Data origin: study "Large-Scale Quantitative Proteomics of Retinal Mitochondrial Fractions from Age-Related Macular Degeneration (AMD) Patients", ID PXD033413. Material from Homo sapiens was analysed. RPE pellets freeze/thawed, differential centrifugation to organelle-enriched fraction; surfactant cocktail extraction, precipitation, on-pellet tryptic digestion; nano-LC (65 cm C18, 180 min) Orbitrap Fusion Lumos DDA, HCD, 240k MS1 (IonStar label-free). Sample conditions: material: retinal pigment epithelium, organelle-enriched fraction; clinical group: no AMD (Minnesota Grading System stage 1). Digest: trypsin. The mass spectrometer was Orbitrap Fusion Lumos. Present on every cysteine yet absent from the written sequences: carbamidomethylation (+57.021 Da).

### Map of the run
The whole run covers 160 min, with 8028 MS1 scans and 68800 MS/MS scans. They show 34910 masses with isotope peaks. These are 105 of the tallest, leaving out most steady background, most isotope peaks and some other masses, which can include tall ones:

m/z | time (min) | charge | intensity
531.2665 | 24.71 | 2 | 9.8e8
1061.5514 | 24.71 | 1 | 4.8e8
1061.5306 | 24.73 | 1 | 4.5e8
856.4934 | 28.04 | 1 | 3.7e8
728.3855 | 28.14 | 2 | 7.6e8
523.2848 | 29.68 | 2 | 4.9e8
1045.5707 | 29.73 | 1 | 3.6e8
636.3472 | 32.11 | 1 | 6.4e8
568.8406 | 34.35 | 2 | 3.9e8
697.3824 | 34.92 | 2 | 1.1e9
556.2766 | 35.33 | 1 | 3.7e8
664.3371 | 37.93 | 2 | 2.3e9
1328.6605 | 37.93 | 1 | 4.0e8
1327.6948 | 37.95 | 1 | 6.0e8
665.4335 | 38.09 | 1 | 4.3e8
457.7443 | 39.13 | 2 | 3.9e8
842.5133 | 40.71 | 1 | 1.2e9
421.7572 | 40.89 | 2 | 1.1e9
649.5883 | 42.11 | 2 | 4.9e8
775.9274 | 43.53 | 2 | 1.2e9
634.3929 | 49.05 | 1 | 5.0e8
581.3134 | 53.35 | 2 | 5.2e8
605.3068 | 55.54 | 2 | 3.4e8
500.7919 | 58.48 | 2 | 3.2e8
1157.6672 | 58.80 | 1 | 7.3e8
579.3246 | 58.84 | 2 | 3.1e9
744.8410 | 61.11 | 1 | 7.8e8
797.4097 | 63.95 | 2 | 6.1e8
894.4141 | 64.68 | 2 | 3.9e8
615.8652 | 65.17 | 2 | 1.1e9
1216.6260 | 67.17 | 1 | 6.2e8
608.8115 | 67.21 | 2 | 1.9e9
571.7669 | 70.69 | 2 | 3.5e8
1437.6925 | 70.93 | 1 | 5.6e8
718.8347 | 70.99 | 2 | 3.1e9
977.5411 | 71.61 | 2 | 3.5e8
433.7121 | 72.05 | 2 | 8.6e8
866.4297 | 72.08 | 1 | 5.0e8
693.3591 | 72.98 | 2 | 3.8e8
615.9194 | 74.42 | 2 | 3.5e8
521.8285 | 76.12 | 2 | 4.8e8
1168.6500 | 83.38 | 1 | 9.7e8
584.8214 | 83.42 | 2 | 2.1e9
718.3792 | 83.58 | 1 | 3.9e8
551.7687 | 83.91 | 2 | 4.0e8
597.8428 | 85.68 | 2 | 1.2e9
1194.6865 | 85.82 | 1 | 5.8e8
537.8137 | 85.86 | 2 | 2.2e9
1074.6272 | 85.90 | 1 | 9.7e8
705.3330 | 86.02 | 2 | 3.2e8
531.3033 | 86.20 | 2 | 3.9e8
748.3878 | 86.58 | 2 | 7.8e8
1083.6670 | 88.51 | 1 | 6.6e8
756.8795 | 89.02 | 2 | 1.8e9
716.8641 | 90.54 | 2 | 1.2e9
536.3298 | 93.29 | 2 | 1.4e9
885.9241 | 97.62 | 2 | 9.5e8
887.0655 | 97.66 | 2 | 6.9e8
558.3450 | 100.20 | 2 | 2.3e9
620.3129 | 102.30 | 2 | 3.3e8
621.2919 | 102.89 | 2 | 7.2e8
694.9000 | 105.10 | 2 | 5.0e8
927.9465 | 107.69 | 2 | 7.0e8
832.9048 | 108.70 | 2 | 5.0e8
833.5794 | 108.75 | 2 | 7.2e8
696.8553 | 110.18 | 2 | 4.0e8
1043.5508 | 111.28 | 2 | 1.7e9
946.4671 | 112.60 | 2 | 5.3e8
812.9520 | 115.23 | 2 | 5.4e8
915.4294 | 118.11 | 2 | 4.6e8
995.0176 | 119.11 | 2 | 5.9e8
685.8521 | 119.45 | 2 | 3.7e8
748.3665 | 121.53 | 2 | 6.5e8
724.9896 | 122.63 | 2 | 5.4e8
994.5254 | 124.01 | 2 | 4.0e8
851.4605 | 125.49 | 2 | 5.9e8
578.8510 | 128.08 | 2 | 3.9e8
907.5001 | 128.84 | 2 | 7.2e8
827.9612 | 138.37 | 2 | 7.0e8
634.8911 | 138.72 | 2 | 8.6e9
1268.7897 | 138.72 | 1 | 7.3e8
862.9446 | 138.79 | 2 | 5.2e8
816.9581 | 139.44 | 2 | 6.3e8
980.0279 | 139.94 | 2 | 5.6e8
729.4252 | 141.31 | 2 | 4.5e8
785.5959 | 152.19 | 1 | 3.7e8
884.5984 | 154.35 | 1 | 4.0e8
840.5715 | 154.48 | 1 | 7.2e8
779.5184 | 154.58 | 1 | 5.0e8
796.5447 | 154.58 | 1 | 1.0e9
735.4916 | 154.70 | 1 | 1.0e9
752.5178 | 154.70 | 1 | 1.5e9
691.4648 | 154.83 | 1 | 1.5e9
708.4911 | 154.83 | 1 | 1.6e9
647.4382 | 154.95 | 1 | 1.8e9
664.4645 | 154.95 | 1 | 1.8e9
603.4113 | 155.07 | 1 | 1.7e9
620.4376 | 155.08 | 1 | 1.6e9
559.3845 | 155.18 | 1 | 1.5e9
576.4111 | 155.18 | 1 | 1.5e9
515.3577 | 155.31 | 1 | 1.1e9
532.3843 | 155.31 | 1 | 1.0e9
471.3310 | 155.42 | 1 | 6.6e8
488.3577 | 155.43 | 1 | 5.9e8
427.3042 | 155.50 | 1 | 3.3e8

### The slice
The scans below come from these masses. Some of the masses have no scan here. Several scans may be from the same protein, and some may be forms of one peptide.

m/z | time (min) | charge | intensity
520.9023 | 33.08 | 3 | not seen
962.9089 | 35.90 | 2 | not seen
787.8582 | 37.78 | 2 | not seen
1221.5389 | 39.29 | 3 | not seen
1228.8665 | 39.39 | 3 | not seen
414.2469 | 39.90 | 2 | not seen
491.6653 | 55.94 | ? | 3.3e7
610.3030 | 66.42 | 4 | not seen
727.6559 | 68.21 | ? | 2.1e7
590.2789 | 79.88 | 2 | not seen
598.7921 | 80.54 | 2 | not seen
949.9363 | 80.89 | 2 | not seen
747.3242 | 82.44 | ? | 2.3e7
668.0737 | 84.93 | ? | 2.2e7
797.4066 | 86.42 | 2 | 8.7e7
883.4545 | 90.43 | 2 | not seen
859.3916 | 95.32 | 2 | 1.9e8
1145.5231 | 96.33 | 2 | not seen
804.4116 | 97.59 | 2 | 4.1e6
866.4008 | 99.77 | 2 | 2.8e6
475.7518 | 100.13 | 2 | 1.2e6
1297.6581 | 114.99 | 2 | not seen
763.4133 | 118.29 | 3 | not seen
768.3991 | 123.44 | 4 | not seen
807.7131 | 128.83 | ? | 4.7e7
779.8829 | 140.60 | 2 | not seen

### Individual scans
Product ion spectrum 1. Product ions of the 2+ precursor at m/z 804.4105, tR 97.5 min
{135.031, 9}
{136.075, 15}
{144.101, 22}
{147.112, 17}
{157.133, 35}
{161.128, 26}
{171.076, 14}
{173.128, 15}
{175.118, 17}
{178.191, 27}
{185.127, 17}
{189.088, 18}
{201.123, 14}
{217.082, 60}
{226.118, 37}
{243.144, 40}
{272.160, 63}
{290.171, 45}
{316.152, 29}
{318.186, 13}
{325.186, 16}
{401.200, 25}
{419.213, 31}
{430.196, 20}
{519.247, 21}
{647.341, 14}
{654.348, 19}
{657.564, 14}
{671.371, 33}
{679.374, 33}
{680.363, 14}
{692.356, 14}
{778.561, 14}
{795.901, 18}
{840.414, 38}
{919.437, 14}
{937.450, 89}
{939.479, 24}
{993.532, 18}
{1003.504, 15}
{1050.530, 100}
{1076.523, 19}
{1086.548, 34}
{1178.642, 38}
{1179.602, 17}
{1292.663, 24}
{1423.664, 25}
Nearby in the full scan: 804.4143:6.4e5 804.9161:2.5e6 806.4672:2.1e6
Candidate: TDVNKIEEFLEE(+14.02)K
Probability: 75%
Other contenders: TDVNKIEEFLEEK(+14.02), 10%
Peak annotations, taking the likeliest candidate:
| m/z | ion |
|---|---|
| 147.112 | y1 |
| 189.088 | a2 |
| 217.082 | b2 |
| 243.144 | int NK |
| 272.160 | y2-18 |
| 290.171 | y2 |
| 316.152 | b3 |
| 401.200 | y3-18 |
| 419.213 | y3 |
| 430.196 | b4 |
| 519.247 | int IEEF |
| 654.348 | b6-17 |
| 671.371 | b6 |
| 679.374 | y5 |
| 795.901 | p-17^2+ |
| 919.437 | y7-18 |
| 937.450 | y7 |
| 1050.530 | y8 |
| 1076.523 | b9 |
| 1178.642 | y9 |
| 1292.663 | y10 |

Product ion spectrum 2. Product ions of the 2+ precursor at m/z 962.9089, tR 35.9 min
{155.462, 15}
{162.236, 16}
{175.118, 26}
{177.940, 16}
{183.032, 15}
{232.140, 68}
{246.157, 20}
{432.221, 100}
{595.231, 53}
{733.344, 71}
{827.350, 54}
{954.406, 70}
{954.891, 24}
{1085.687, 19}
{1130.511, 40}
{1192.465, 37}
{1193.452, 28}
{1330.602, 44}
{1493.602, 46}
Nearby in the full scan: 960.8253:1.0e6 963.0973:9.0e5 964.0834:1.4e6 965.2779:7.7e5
Candidate: VGDSVDAEGPAGDSVDAEGR plus a sodium ion in place of a proton (+21.982 Da), site not determined
Probability: 40%
Peak annotations:
| m/z | ion |
|---|---|
| 175.118 | y1 |
| 232.140 | y2 |
| 432.221 | y4 |
| 595.231 | b6 |
| 733.344 | y7 |
| 954.406 | p-17^2+ |
| 1130.511 | y12 |
| 1192.465 | b13 |
| 1330.602 | y14 |
| 1493.602 | b16 |

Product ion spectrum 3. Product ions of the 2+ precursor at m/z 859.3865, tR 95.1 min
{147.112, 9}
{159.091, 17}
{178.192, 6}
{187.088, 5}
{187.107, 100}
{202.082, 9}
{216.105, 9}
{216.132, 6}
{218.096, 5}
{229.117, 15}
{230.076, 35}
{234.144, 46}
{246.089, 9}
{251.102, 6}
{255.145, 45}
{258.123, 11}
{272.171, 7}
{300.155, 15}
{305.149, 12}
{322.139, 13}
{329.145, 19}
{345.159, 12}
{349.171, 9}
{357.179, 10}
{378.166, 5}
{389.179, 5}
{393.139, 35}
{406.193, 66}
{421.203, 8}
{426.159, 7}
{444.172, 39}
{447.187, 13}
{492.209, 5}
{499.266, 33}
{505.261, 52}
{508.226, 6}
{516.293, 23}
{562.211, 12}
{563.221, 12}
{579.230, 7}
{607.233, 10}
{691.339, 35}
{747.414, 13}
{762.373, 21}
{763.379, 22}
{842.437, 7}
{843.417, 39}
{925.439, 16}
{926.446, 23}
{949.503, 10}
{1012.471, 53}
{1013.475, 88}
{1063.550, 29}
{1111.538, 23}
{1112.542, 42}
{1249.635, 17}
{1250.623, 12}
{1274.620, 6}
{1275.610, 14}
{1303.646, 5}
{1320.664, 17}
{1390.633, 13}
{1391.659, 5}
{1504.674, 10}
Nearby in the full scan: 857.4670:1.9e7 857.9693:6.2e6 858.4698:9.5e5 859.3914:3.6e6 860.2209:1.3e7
Candidate: DVNDYVSYAWVGDSK
Probability: 99%
Peak annotations:
| m/z | ion |
|---|---|
| 147.112 | y1 |
| 159.091 | imm. W |
| 187.107 | a2 |
| 202.082 | int ND-28 |
| 216.132 | y2-18 |
| 230.076 | int ND |
| 234.144 | y2 |
| 251.102 | int SY |
| 258.123 | int AW |
| 322.139 | int SYA |
| 329.145 | b3 |
| 349.171 | y3 |
| 378.166 | int DYV |
| 393.139 | int NDY |
| 406.193 | y4 |
| 426.159 | b4-18 |
| 444.172 | b4 |
| 492.209 | int VNDY |
| 505.261 | y5 |
| 607.233 | b5 |
| 691.339 | y6 |
| 762.373 | y7 |
| 925.439 | y8 |
| 1012.471 | y9 |
| 1111.538 | y10 |
Probably co-isolated: IDAVAWNTTPYQLAR, charge 2, m/z 859.94; its peaks: b2 229.117, b3 300.155, y6 747.414, y8 949.503, y9 1063.550, y10 1249.635, y11 1320.664

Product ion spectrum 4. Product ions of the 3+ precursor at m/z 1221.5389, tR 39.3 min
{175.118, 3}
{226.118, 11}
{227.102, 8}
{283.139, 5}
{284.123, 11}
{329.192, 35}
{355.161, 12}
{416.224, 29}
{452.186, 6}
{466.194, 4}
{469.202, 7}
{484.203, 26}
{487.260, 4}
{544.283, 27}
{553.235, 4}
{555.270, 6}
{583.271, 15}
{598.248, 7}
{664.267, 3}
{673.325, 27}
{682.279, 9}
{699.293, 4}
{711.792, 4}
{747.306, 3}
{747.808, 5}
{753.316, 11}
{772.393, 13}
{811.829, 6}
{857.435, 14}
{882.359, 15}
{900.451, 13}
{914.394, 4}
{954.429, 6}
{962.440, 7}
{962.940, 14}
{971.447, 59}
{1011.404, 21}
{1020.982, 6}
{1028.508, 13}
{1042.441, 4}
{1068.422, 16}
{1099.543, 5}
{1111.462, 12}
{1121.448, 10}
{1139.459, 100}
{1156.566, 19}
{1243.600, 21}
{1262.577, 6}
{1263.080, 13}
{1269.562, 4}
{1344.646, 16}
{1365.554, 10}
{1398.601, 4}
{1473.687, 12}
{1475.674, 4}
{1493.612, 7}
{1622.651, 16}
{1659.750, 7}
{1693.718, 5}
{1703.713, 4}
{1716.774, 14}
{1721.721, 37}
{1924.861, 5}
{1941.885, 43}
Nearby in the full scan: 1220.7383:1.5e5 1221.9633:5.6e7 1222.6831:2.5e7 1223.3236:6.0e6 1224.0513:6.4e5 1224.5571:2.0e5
Candidate: GAHGETEAEEGAPEGAEVPQGGEETSGAQQVEGASPGR
Probability: 99%
Peak annotations:
| m/z | ion |
|---|---|
| 175.118 | y1 |
| 226.118 | int PQ |
| 227.102 | int PE |
| 283.139 | int PQG |
| 284.123 | int PEG |
| 329.192 | y3 |
| 355.161 | int EGAP |
| 416.224 | y4 |
| 452.186 | b5 |
| 469.202 | int PQGGE |
| 484.203 | int PEGAE |
| 487.260 | y5 |
| 544.283 | y6 |
| 553.235 | b6 |
| 583.271 | int PEGAEV |
| 598.248 | int PQGGEE |
| 664.267 | b7-18 |
| 673.325 | y7 |
| 682.279 | b7 |
| 711.792 | b15^2+ |
| 747.306 | b16^2+ |
| 747.808 | b16^2+ M+1 |
| 753.316 | b8 |
| 772.393 | y8 |
| 811.829 | b17^2+ |
| 882.359 | b9 |
| 900.451 | y9 |
| 962.440 | y20-18^2+ |
| 962.940 | y20-17^2+ |
| 971.447 | y20^2+ |
| 1011.404 | b10 |
| 1020.982 | y21^2+ |
| 1028.508 | y10 |
| 1068.422 | b11 |
| 1099.543 | y11 |
| 1111.462 | a12 |
| 1121.448 | b12-18 |
| 1139.459 | b12 |
| 1156.566 | y12 |
| 1243.600 | y13 |
| 1262.577 | y26^2+ |
| 1263.080 | y26^2+ M+1 |
| 1344.646 | y14 |
| 1365.554 | b14 |
| 1473.687 | y15 |
| 1493.612 | b16 |
| 1622.651 | b17 |
| 1659.750 | y17 |
| 1693.718 | a18 |
| 1703.713 | b18-18 |
| 1716.774 | y18 |
| 1721.721 | b18 |
| 1924.861 | y20-17 |
| 1941.885 | y20 |

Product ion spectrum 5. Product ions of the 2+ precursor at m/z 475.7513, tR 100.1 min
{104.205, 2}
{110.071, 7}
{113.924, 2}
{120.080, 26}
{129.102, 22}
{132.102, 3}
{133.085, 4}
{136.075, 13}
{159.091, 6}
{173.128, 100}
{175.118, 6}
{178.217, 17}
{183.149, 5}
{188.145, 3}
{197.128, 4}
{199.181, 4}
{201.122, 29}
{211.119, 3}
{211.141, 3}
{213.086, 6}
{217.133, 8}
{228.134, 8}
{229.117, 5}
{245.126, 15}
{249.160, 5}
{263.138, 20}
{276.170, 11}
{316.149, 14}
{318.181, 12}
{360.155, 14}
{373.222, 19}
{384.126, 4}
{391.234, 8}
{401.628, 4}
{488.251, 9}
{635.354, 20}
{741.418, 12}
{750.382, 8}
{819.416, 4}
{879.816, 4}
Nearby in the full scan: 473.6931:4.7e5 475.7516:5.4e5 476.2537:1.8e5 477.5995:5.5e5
Candidate: VTDLSM(+15.99)LR
Probability: 90%
Peak annotations:
| m/z | ion |
|---|---|
| 173.128 | a2 |
| 175.118 | y1 |
| 201.122 | b2 |
| 229.117 | int DL |
| 316.149 | b3 |
| 318.181 | y5^2+ |
| 635.354 | y5 |
| 750.382 | y6 |

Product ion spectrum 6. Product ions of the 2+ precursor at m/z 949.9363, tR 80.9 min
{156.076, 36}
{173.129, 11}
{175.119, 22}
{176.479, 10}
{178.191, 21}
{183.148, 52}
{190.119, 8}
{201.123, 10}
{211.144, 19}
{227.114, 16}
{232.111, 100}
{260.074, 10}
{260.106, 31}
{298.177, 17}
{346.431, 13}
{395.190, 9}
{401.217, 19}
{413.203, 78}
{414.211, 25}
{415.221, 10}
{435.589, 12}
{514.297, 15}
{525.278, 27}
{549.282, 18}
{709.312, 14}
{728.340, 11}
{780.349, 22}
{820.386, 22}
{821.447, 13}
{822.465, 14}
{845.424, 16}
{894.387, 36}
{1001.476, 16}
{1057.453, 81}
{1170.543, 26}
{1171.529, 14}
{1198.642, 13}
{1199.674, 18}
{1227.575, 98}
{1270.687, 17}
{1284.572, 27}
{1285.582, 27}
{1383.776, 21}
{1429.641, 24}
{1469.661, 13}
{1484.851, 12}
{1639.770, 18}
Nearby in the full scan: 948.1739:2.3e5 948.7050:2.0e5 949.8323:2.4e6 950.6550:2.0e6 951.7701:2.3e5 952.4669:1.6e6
Candidate: CVPLSDPESNFQGLQAH
Probability: 90%
Peak annotations:
| m/z | ion |
|---|---|
| 156.076 | y1 |
| 227.114 | y2 |
| 232.111 | a2 |
| 260.106 | b2 |
| 298.177 | int PLS |
| 413.203 | int PLSD |
| 525.278 | y5 |
| 820.386 | y15^2+ |
| 1001.476 | y9 |
| 1227.575 | y11 |
| 1429.641 | y13 |
| 1639.770 | y15 |

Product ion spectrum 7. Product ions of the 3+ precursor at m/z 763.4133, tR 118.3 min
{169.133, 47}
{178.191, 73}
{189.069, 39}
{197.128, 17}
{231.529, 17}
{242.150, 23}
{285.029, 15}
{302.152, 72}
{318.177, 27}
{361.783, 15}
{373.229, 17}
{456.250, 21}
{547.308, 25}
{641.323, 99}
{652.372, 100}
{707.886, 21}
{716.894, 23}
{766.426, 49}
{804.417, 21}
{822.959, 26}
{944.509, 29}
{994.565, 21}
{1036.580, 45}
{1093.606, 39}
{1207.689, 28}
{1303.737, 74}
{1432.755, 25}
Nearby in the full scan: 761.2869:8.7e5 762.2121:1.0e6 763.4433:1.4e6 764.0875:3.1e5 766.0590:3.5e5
Candidate: MGLVDQLVEPLGPGLKPPEE(+14.02)R
Probability: 60%
Other contenders: MGLVDQLVEPLGPGLKPPEER(+14.02), 20%; MGLVDQLVEPLGPGLKPPE(+14.02)ER, 10%
Peak annotations, taking the likeliest candidate:
| m/z | ion |
|---|---|
| 189.069 | b2 |
| 242.150 | int QL |
| 302.152 | b3 |
| 318.177 | y2 |
| 547.308 | y10^2+ |
| 641.323 | y5 |
| 652.372 | y12^2+ |
| 707.886 | y13-18^2+ |
| 716.894 | y13^2+ |
| 766.426 | y14^2+ |
| 822.959 | y15^2+ |
| 944.509 | y17^2+ |
| 1036.580 | y9 |
| 1093.606 | y10 |
| 1303.737 | y12 |

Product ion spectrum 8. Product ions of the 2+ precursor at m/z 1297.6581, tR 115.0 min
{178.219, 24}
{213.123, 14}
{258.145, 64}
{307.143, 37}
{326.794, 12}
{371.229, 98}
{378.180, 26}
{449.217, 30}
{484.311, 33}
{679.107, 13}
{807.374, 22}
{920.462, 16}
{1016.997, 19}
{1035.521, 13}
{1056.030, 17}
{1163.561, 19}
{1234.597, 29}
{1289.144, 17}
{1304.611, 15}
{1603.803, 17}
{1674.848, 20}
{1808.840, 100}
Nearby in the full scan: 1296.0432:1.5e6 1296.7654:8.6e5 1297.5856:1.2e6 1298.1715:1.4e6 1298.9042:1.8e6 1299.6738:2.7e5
Candidate: SAVLISSKPGCFIAGADINMLAACK
Probability: 99%
Peak annotations:
| m/z | ion |
|---|---|
| 258.145 | b3 |
| 307.143 | y2 |
| 371.229 | b4 |
| 378.180 | y3 |
| 449.217 | y4 |
| 484.311 | b5 |
| 807.374 | y7 |
| 920.462 | y8 |
| 1016.997 | b20^2+ |
| 1163.561 | y11 |
| 1234.597 | y12 |
| 1289.144 | p-17^2+ |
| 1674.848 | b17 |
| 1808.840 | y17 |

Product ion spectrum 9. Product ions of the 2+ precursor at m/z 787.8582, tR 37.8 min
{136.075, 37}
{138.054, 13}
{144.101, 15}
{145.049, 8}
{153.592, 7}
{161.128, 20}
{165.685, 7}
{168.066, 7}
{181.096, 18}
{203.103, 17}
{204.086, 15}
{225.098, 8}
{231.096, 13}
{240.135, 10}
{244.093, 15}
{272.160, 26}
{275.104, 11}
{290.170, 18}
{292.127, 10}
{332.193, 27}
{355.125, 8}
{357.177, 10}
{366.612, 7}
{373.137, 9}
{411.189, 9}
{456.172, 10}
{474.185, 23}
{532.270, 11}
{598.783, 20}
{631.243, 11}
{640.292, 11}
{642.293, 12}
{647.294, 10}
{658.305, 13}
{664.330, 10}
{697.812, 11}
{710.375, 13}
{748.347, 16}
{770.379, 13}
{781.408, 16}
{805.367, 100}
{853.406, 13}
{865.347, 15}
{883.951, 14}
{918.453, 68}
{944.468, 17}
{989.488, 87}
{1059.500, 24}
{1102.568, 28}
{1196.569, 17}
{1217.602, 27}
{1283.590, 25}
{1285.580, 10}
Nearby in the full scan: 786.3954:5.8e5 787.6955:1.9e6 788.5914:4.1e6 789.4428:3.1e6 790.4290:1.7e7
Candidate: YQSHDYAFSSVEK(+14.02)
Probability: 65%
Other contenders: YQSHDYAFSSVE(+14.02)K, 25%
Peak annotations, taking the likeliest candidate:
| m/z | ion |
|---|---|
| 136.075 | imm. Y |
| 144.101 | y1-17 |
| 161.128 | y1 |
| 272.160 | y2-18 |
| 275.104 | b2-17 |
| 290.170 | y2 |
| 292.127 | b2 |
| 598.783 | y10^2+ |
| 631.243 | b5 |
| 642.293 | y11^2+ |
| 697.812 | y12-17^2+ |
| 710.375 | y6 |
| 781.408 | y7 |
| 865.347 | b7 |
| 944.468 | y8 |
| 1059.500 | y9 |
| 1196.569 | y10 |
| 1283.590 | y11 |

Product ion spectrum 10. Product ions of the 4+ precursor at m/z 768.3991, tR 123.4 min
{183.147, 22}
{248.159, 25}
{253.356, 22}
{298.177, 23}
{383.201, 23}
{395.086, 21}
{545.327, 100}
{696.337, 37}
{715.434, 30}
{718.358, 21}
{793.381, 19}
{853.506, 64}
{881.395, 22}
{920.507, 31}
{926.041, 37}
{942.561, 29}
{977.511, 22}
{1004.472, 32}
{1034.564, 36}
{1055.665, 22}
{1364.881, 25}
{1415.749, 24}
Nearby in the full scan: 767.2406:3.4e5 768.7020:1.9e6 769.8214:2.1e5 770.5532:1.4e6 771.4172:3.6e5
Candidate: YGYKPSPPNGCGSPLFGVHLNIGIPSLTK
Probability: 90%
Peak annotations:
| m/z | ion |
|---|---|
| 248.159 | y2 |
| 298.177 | int SPL |
| 545.327 | y5 |
| 696.337 | b6 |
| 715.434 | y7 |
| 793.381 | b7 |
| 853.506 | y16^2+ |
| 881.395 | b17-18^2+ |
| 942.561 | y9 |
| 1004.472 | b9 |
| 1055.665 | y10 |

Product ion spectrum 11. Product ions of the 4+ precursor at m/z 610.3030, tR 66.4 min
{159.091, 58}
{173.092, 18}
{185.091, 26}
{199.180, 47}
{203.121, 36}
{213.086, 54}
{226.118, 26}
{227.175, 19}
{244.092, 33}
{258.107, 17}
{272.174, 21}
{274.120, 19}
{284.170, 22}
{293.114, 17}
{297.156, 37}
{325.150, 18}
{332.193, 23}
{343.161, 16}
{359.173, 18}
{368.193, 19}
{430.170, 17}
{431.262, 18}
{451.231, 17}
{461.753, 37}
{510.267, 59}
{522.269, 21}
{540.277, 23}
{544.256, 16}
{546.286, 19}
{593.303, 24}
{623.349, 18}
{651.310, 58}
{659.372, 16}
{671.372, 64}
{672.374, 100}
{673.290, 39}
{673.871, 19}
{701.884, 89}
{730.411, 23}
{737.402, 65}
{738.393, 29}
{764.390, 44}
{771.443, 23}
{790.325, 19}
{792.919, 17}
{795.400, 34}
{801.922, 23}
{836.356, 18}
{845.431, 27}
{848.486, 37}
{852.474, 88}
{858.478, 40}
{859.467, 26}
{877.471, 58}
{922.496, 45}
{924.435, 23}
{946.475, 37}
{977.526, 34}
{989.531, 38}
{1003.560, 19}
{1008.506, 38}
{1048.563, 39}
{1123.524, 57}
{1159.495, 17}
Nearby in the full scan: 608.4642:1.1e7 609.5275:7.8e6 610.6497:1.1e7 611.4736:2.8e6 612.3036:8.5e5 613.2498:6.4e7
Candidate: MVQGQEYEAGGSVIHPLNLHMK
Probability: 90%
Peak annotations:
| m/z | ion |
|---|---|
| 203.121 | a2 |
| 258.107 | int EAG |
| 359.173 | b3 |
| 544.256 | b5 |
| 673.290 | b6 |
| 701.884 | y13^2+ |
| 737.402 | y14^2+ |
| 738.393 | y6-17 |
| 792.919 | y15-18^2+ |
| 801.922 | y15^2+ |
| 836.356 | b7 |
| 852.474 | y7 |
| 989.531 | y8 |
Probably co-isolated: LLEQWEKDDDIEEGDLPEHK, charge 4, m/z 610.29; its peaks: b2 227.175, y2 284.170, y4 510.267, y5 623.349, y7 795.400, y8 924.435

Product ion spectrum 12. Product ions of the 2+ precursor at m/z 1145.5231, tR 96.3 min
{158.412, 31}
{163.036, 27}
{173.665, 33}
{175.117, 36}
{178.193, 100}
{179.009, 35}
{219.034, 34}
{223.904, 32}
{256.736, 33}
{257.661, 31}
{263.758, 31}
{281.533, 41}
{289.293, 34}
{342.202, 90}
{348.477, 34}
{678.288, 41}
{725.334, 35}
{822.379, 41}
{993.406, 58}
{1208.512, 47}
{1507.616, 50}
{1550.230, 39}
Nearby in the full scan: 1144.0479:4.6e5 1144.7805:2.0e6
Candidate: IIDVVQDHYVDWEQDMER
Probability: 90%
Peak annotations:
| m/z | ion |
|---|---|
| 175.117 | y1 |
| 342.202 | b3 |
| 678.288 | y5 |
| 993.406 | y7 |
| 1507.616 | y11 |

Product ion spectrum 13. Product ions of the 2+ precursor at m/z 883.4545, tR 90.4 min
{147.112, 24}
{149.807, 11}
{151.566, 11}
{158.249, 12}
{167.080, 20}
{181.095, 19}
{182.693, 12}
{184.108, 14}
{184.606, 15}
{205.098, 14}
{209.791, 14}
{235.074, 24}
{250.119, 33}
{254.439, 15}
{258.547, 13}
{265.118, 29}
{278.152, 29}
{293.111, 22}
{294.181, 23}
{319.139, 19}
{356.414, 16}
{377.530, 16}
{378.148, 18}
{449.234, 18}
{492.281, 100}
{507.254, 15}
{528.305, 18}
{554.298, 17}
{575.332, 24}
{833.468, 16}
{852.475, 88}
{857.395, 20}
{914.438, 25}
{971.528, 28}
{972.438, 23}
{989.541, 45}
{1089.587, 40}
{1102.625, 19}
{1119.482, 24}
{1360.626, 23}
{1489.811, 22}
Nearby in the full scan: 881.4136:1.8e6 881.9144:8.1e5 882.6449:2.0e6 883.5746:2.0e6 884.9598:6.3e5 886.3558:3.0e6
Candidate: YEAGGSVIHPLNLHMK
Probability: 90%
Peak annotations:
| m/z | ion |
|---|---|
| 147.112 | y1 |
| 265.118 | a2 |
| 278.152 | y2 |
| 293.111 | b2 |
| 528.305 | y4 |
| 575.332 | int PLNLH |
| 852.475 | y7 |
| 914.438 | b9 |
| 989.541 | y8 |
| 1102.625 | y9 |

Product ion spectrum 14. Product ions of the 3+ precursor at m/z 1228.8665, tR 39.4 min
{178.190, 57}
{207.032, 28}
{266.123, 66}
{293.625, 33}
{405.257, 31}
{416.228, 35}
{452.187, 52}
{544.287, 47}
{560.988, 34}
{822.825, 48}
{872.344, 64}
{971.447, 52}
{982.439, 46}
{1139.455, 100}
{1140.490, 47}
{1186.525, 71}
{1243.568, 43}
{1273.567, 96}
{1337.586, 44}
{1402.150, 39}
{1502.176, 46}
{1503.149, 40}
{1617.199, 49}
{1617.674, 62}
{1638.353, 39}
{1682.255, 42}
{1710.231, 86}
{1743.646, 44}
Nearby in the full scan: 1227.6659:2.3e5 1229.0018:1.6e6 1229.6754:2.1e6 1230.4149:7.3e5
Candidate: GAHGETEAEEGAPEGAEVPQGGEETSGAQQVEGASPGR + a sodium ion in place of a proton (+21.982 Da) (site open)
Probability: 40%
Peak annotations:
| m/z | ion |
|---|---|
| 266.123 | b3 |
| 416.228 | y4 |
| 452.187 | b5 |
| 544.287 | y6 |
| 822.825 | b17^2+ |
| 872.344 | b18^2+ |
| 971.447 | y20^2+ |
| 1139.455 | b12 |
| 1140.490 | y35^3+ |
| 1273.567 | y26^2+ |
| 1337.586 | y28^2+ |
| 1402.150 | y29^2+ |
| 1502.176 | y31^2+ |
| 1617.199 | y33^2+ |
| 1710.231 | y35^2+ |

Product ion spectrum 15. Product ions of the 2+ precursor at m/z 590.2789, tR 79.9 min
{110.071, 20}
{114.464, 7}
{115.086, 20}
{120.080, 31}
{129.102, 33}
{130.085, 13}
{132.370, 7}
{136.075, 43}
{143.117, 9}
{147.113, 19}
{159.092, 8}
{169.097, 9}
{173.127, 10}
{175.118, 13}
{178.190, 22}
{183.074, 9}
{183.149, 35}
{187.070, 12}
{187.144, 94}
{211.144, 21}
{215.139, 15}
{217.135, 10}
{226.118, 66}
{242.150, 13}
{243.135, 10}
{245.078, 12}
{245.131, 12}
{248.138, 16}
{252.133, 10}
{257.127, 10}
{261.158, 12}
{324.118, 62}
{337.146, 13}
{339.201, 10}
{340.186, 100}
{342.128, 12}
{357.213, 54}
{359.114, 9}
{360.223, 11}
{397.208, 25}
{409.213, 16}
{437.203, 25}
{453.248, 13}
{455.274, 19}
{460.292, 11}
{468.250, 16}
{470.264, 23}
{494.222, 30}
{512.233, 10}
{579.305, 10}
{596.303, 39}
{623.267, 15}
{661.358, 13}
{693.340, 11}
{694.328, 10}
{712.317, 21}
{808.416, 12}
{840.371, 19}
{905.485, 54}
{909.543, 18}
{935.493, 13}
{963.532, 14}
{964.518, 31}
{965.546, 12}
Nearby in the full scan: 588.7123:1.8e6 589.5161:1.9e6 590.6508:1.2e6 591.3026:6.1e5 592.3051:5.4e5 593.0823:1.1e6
Candidate: EDPLGEAQ(-17.03)PQI
Probability: 70%
Peak annotations:
| m/z | ion |
|---|---|
| 242.150 | y2-18 |
| 243.135 | y2-17 |
| 245.078 | b2 |
| 324.118 | b3-18 |
| 339.201 | y3-18 |
| 340.186 | y3-17 |
| 342.128 | b3 |
| 357.213 | y3 |
| 397.208 | int PLGE |
| 437.203 | b4-18 |
| 468.250 | y4 |
| 494.222 | b5-18 |
| 512.233 | b5 |
| 623.267 | b6-18 |
| 712.317 | b7 |
| 935.493 | y9 |

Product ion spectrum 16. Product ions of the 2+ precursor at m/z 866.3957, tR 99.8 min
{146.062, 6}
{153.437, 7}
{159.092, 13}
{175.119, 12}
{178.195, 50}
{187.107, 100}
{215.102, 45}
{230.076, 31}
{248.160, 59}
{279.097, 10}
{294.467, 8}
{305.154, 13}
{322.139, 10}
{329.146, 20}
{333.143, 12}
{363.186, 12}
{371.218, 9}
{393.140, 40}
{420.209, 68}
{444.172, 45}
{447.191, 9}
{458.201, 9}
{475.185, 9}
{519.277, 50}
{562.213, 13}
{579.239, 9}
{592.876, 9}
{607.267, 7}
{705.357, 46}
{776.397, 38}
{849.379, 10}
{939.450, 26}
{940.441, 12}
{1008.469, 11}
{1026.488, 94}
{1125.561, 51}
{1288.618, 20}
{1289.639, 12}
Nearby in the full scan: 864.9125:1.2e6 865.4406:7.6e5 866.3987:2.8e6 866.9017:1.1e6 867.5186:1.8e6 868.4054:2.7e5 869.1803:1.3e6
Candidate: no reliable match

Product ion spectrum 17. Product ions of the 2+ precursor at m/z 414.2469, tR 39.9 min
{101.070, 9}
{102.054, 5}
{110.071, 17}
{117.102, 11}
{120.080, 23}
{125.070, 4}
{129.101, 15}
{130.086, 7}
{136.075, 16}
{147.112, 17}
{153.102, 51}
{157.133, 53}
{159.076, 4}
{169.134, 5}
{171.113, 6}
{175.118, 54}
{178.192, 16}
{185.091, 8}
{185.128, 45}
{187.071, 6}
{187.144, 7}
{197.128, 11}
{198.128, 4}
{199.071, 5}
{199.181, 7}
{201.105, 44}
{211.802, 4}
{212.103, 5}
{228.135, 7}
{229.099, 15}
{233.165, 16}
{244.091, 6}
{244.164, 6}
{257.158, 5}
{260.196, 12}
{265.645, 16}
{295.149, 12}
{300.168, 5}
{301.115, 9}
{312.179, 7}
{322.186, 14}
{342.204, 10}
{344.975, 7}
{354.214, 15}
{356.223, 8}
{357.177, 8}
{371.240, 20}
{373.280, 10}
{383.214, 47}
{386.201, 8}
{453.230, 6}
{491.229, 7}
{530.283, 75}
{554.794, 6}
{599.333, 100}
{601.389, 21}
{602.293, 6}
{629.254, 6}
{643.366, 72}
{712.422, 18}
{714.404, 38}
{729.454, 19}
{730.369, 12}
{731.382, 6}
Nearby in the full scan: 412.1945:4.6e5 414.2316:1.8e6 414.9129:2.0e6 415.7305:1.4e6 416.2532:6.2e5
Candidate: LALFAHR
Probability: 99%
Peak annotations:
| m/z | ion |
|---|---|
| 110.071 | imm. H |
| 120.080 | imm. F |
| 157.133 | a2 |
| 175.118 | y1 |
| 185.128 | b2 |
| 265.645 | y4^2+ |
| 295.149 | y2-17 |
| 312.179 | y2 |
| 322.186 | y5^2+ |
| 383.214 | y3 |
| 530.283 | y4 |
| 643.366 | y5 |
| 714.404 | y6 |

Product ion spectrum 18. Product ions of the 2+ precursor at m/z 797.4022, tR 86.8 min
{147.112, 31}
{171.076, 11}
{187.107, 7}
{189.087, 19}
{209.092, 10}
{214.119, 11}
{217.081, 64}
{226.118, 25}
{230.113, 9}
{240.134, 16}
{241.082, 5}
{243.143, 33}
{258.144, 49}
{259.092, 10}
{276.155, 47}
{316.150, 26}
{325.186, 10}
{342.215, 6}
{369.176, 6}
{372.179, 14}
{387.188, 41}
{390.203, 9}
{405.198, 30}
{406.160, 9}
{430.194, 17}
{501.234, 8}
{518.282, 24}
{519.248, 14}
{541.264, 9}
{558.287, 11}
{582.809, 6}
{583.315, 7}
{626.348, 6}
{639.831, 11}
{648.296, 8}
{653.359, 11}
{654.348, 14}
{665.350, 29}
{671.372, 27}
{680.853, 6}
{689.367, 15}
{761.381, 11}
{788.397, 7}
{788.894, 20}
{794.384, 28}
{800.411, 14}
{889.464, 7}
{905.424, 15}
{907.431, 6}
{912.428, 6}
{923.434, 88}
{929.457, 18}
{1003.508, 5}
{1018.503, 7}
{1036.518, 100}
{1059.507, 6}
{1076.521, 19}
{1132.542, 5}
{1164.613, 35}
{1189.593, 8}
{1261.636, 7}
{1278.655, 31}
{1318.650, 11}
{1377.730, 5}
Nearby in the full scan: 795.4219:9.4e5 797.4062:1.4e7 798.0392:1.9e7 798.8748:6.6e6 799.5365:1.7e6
Candidate: TDVNKIEEFLEEK
Probability: 99%
Peak annotations:
| m/z | ion |
|---|---|
| 147.112 | y1 |
| 189.087 | a2 |
| 214.119 | int VN |
| 217.081 | b2 |
| 241.082 | int EE-18 |
| 243.143 | int NK |
| 258.144 | y2-18 |
| 259.092 | int EE |
| 276.155 | y2 |
| 316.150 | b3 |
| 342.215 | int VNK |
| 372.179 | int IEE |
| 387.188 | y3-18 |
| 390.203 | int EFL |
| 405.198 | y3 |
| 406.160 | int EEF |
| 430.194 | b4 |
| 518.282 | y4 |
| 541.264 | b5-17 |
| 558.287 | b5 |
| 582.809 | y9^2+ |
| 583.315 | y9^2+ M+1 |
| 639.831 | y10^2+ |
| 653.359 | b6-18 |
| 654.348 | b6-17 |
| 665.350 | y5 |
| 671.372 | b6 |
| 680.853 | y11-17^2+ |
| 689.367 | y11^2+ |
| 788.397 | p-18^2+ |
| 788.894 | p-17^2+ |
| 794.384 | y6 |
| 800.411 | b7 |
| 905.424 | y7-18 |
| 912.428 | b8-17 |
| 923.434 | y7 |
| 929.457 | b8 |
| 1018.503 | y8-18 |
| 1036.518 | y8 |
| 1059.507 | b9-17 |
| 1076.521 | b9 |
| 1164.613 | y9 |
| 1261.636 | y10-17 |
| 1278.655 | y10 |
| 1318.650 | b11 |
| 1377.730 | y11 |

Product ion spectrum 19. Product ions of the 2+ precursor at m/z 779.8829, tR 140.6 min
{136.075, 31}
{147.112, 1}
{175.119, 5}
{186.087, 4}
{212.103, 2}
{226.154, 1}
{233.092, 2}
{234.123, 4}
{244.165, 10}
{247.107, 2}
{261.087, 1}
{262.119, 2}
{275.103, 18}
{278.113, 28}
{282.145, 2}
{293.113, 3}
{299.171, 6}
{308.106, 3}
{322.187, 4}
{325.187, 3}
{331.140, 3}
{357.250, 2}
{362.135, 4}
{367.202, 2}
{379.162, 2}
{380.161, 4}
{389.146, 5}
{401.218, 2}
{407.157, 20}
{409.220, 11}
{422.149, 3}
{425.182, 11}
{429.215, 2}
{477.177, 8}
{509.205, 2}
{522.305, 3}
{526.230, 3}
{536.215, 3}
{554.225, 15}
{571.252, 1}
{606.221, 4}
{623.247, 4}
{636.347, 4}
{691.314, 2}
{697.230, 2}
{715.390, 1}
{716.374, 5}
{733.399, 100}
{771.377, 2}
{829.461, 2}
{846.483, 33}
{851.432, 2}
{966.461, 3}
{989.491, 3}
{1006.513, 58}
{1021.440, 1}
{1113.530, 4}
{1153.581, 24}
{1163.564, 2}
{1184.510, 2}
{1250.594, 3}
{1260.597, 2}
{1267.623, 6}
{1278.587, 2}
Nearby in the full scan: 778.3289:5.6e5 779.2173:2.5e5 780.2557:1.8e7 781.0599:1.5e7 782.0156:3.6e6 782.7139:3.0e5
Candidate: QGLFFDMEAYLPK
Probability: 90%
Peak annotations:
| m/z | ion |
|---|---|
| 136.075 | imm. Y |
| 147.112 | y1 |
| 186.087 | b2 |
| 226.154 | y2-18 |
| 244.165 | y2 |
| 282.145 | b3-17 |
| 299.171 | b3 |
| 357.250 | y3 |
| 429.215 | b4-17 |
| 691.314 | b6-17 |
| 771.377 | p-17^2+ |
| 851.432 | y7 |
| 966.461 | y8 |
| 1021.440 | b9-18 |
| 1113.530 | y9 |
| 1184.510 | b10-18 |
| 1260.597 | y10 |

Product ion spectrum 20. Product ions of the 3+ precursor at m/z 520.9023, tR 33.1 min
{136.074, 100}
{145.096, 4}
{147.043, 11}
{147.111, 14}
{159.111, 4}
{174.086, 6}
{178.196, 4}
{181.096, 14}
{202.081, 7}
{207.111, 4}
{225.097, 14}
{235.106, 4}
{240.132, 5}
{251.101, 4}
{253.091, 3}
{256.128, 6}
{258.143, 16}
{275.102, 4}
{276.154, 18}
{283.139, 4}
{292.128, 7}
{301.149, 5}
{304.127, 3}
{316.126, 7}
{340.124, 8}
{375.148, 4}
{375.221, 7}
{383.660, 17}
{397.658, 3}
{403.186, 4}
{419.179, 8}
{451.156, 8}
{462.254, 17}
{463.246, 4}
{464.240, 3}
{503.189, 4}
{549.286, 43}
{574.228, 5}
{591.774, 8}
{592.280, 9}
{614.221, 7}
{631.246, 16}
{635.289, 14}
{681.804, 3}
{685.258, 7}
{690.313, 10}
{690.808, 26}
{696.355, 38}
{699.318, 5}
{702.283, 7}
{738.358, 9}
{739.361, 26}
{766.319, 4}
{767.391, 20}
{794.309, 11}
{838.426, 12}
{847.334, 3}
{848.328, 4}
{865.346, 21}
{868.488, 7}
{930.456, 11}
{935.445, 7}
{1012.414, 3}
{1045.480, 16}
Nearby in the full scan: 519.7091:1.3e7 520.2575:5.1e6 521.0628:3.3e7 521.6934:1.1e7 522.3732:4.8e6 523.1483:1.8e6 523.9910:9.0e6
Candidate: YQSHDYAFSSVEK
Probability: 99%
Peak annotations:
| m/z | ion |
|---|---|
| 136.074 | imm. Y |
| 147.111 | y1 |
| 207.111 | int YA-28 |
| 225.097 | int SH |
| 235.106 | int YA |
| 253.091 | int HD |
| 258.143 | y2-18 |
| 275.102 | b2-17 |
| 276.154 | y2 |
| 292.128 | b2 |
| 316.126 | b5^2+ |
| 340.124 | int SHD |
| 375.221 | y3 |
| 397.658 | b6^2+ |
| 462.254 | y4 |
| 503.189 | int SHDY |
| 549.286 | y5 |
| 591.774 | y10^2+ |
| 592.280 | y10^2+ M+1 |
| 614.221 | b5-17 |
| 631.246 | b5 |
| 635.289 | y11^2+ |
| 690.313 | y12-18^2+ |
| 690.808 | y12-17^2+ |
| 696.355 | y6 |
| 699.318 | y12^2+ |
| 767.391 | y7 |
| 794.309 | b6 |
| 847.334 | b7-18 |
| 865.346 | b7 |
| 930.456 | y8 |
| 1012.414 | b8 |
| 1045.480 | y9 |

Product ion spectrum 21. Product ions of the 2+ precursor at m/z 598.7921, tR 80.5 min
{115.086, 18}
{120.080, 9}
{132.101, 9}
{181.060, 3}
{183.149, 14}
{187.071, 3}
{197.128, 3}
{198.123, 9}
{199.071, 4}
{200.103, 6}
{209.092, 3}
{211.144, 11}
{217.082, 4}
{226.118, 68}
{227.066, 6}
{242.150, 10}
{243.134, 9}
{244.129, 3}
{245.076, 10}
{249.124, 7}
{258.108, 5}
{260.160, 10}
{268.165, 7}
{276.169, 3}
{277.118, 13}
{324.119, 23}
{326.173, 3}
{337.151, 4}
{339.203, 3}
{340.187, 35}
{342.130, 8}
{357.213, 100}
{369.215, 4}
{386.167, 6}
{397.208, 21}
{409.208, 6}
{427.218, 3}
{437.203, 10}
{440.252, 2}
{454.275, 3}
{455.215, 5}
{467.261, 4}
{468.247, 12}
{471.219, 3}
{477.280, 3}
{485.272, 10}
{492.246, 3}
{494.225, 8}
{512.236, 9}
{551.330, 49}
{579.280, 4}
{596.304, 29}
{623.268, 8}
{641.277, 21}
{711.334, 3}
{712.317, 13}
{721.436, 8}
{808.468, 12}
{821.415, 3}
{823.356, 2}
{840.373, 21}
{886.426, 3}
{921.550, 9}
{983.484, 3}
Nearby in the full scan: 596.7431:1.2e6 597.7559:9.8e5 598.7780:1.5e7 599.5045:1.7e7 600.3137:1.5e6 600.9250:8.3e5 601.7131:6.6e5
Candidate: EDPLGEAQPQI
Probability: 99%
Peak annotations:
| m/z | ion |
|---|---|
| 132.101 | y1 |
| 183.149 | int PL-28 |
| 187.071 | int GE |
| 198.123 | int QP-28 |
| 200.103 | int AQ |
| 211.144 | int PL |
| 217.082 | a2 |
| 226.118 | int QP |
| 227.066 | b2-18 |
| 242.150 | y2-18 |
| 243.134 | y2-17 |
| 245.076 | b2 |
| 258.108 | int GEA |
| 260.160 | y2 |
| 268.165 | int PLG |
| 324.119 | b3-18 |
| 326.173 | int DPL |
| 339.203 | y3-18 |
| 340.187 | y3-17 |
| 342.130 | b3 |
| 357.213 | y3 |
| 386.167 | int GEAQ |
| 397.208 | int PLGE |
| 427.218 | a4 |
| 437.203 | b4-18 |
| 455.215 | b4 |
| 467.261 | y4-18 |
| 468.247 | y4-17 |
| 485.272 | y4 |
| 494.225 | b5-18 |
| 512.236 | b5 |
| 596.304 | int PLGEAQ |
| 623.268 | b6-18 |
| 641.277 | b6 |
| 712.317 | b7 |
| 840.373 | b8 |

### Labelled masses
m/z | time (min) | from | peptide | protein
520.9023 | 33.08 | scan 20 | YQSHDYAFSSVEK | PCYOX1
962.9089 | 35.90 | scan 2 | VGDSVDAEGPAGDSVDAEGR, carrying a sodium ion in place of a proton (+21.982 Da) at an undetermined site (only a guess) | CLIC6, if the peptide is right
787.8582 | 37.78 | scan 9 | YQSHDYAFSSVEK(+14.02) (site uncertain) | PCYOX1
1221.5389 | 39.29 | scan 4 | GAHGETEAEEGAPEGAEVPQGGEETSGAQQVEGASPGR | CLIC6
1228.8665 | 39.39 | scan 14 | GAHGETEAEEGAPEGAEVPQGGEETSGAQQVEGASPGR with a sodium ion in place of a proton (+21.982 Da); the site is not settled (only a guess) | CLIC6, if the peptide is right
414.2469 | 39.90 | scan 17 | LALFAHR | VPS35
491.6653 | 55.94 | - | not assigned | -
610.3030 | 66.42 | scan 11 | MVQGQEYEAGGSVIHPLNLHMK | PCYOX1
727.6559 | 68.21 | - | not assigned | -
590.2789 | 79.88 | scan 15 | EDPLGEAQ(-17.03)PQI (uncertain) | INPP5K, if the peptide is right
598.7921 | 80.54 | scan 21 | EDPLGEAQPQI | INPP5K
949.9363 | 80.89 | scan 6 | CVPLSDPESNFQGLQAH | H6PD
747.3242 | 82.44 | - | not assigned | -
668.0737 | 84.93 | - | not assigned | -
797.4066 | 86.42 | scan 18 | TDVNKIEEFLEEK | CLIC6
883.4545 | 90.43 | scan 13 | YEAGGSVIHPLNLHMK | PCYOX1
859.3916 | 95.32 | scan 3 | DVNDYVSYAWVGDSK | INPP5K
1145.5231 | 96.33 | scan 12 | IIDVVQDHYVDWEQDMER | LEMD2
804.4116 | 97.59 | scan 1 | TDVNKIEEFLEE(+14.02)K (site uncertain) | CLIC6
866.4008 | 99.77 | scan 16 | not assigned | -
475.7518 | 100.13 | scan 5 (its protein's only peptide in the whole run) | VTDLSM(+15.99)LR | XKR9 (rests on one peptide)
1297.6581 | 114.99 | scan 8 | SAVLISSKPGCFIAGADINMLAACK | HADHA
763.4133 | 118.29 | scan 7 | MGLVDQLVEPLGPGLKPPEE(+14.02)R (site uncertain) | HADHA
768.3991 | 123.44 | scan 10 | YGYKPSPPNGCGSPLFGVHLNIGIPSLTK | PLA2G12A
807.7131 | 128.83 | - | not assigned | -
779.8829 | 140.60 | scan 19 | QGLFFDMEAYLPK | TMEM120A

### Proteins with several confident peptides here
- Scans 1, 4 and 18: 2 peptides of Chloride intracellular channel protein 6 (CLIC6, Q96NY7). These scans cover residues 78-115 and 538-550 of its 704 residues. Scans 2 and 14 may belong here too.
- Scans 3 and 21: 2 peptides of Inositol polyphosphate 5-phosphatase K (INPP5K, Q9BT40). These scans cover residues 372-386 and 438-448 of its 448 residues. Scan 15 may belong here too.
- Scans 7 and 8: 2 peptides of Trifunctional enzyme subunit alpha, mitochondrial (HADHA, P40939). These scans cover residues 87-111 and 215-235 of its 763 residues.
- Scans 9, 11, 13 and 20: 3 peptides of Prenylcysteine oxidase 1 (PCYOX1, Q9UHG3). These scans cover residues 79-100 and 169-181 of its 505 residues.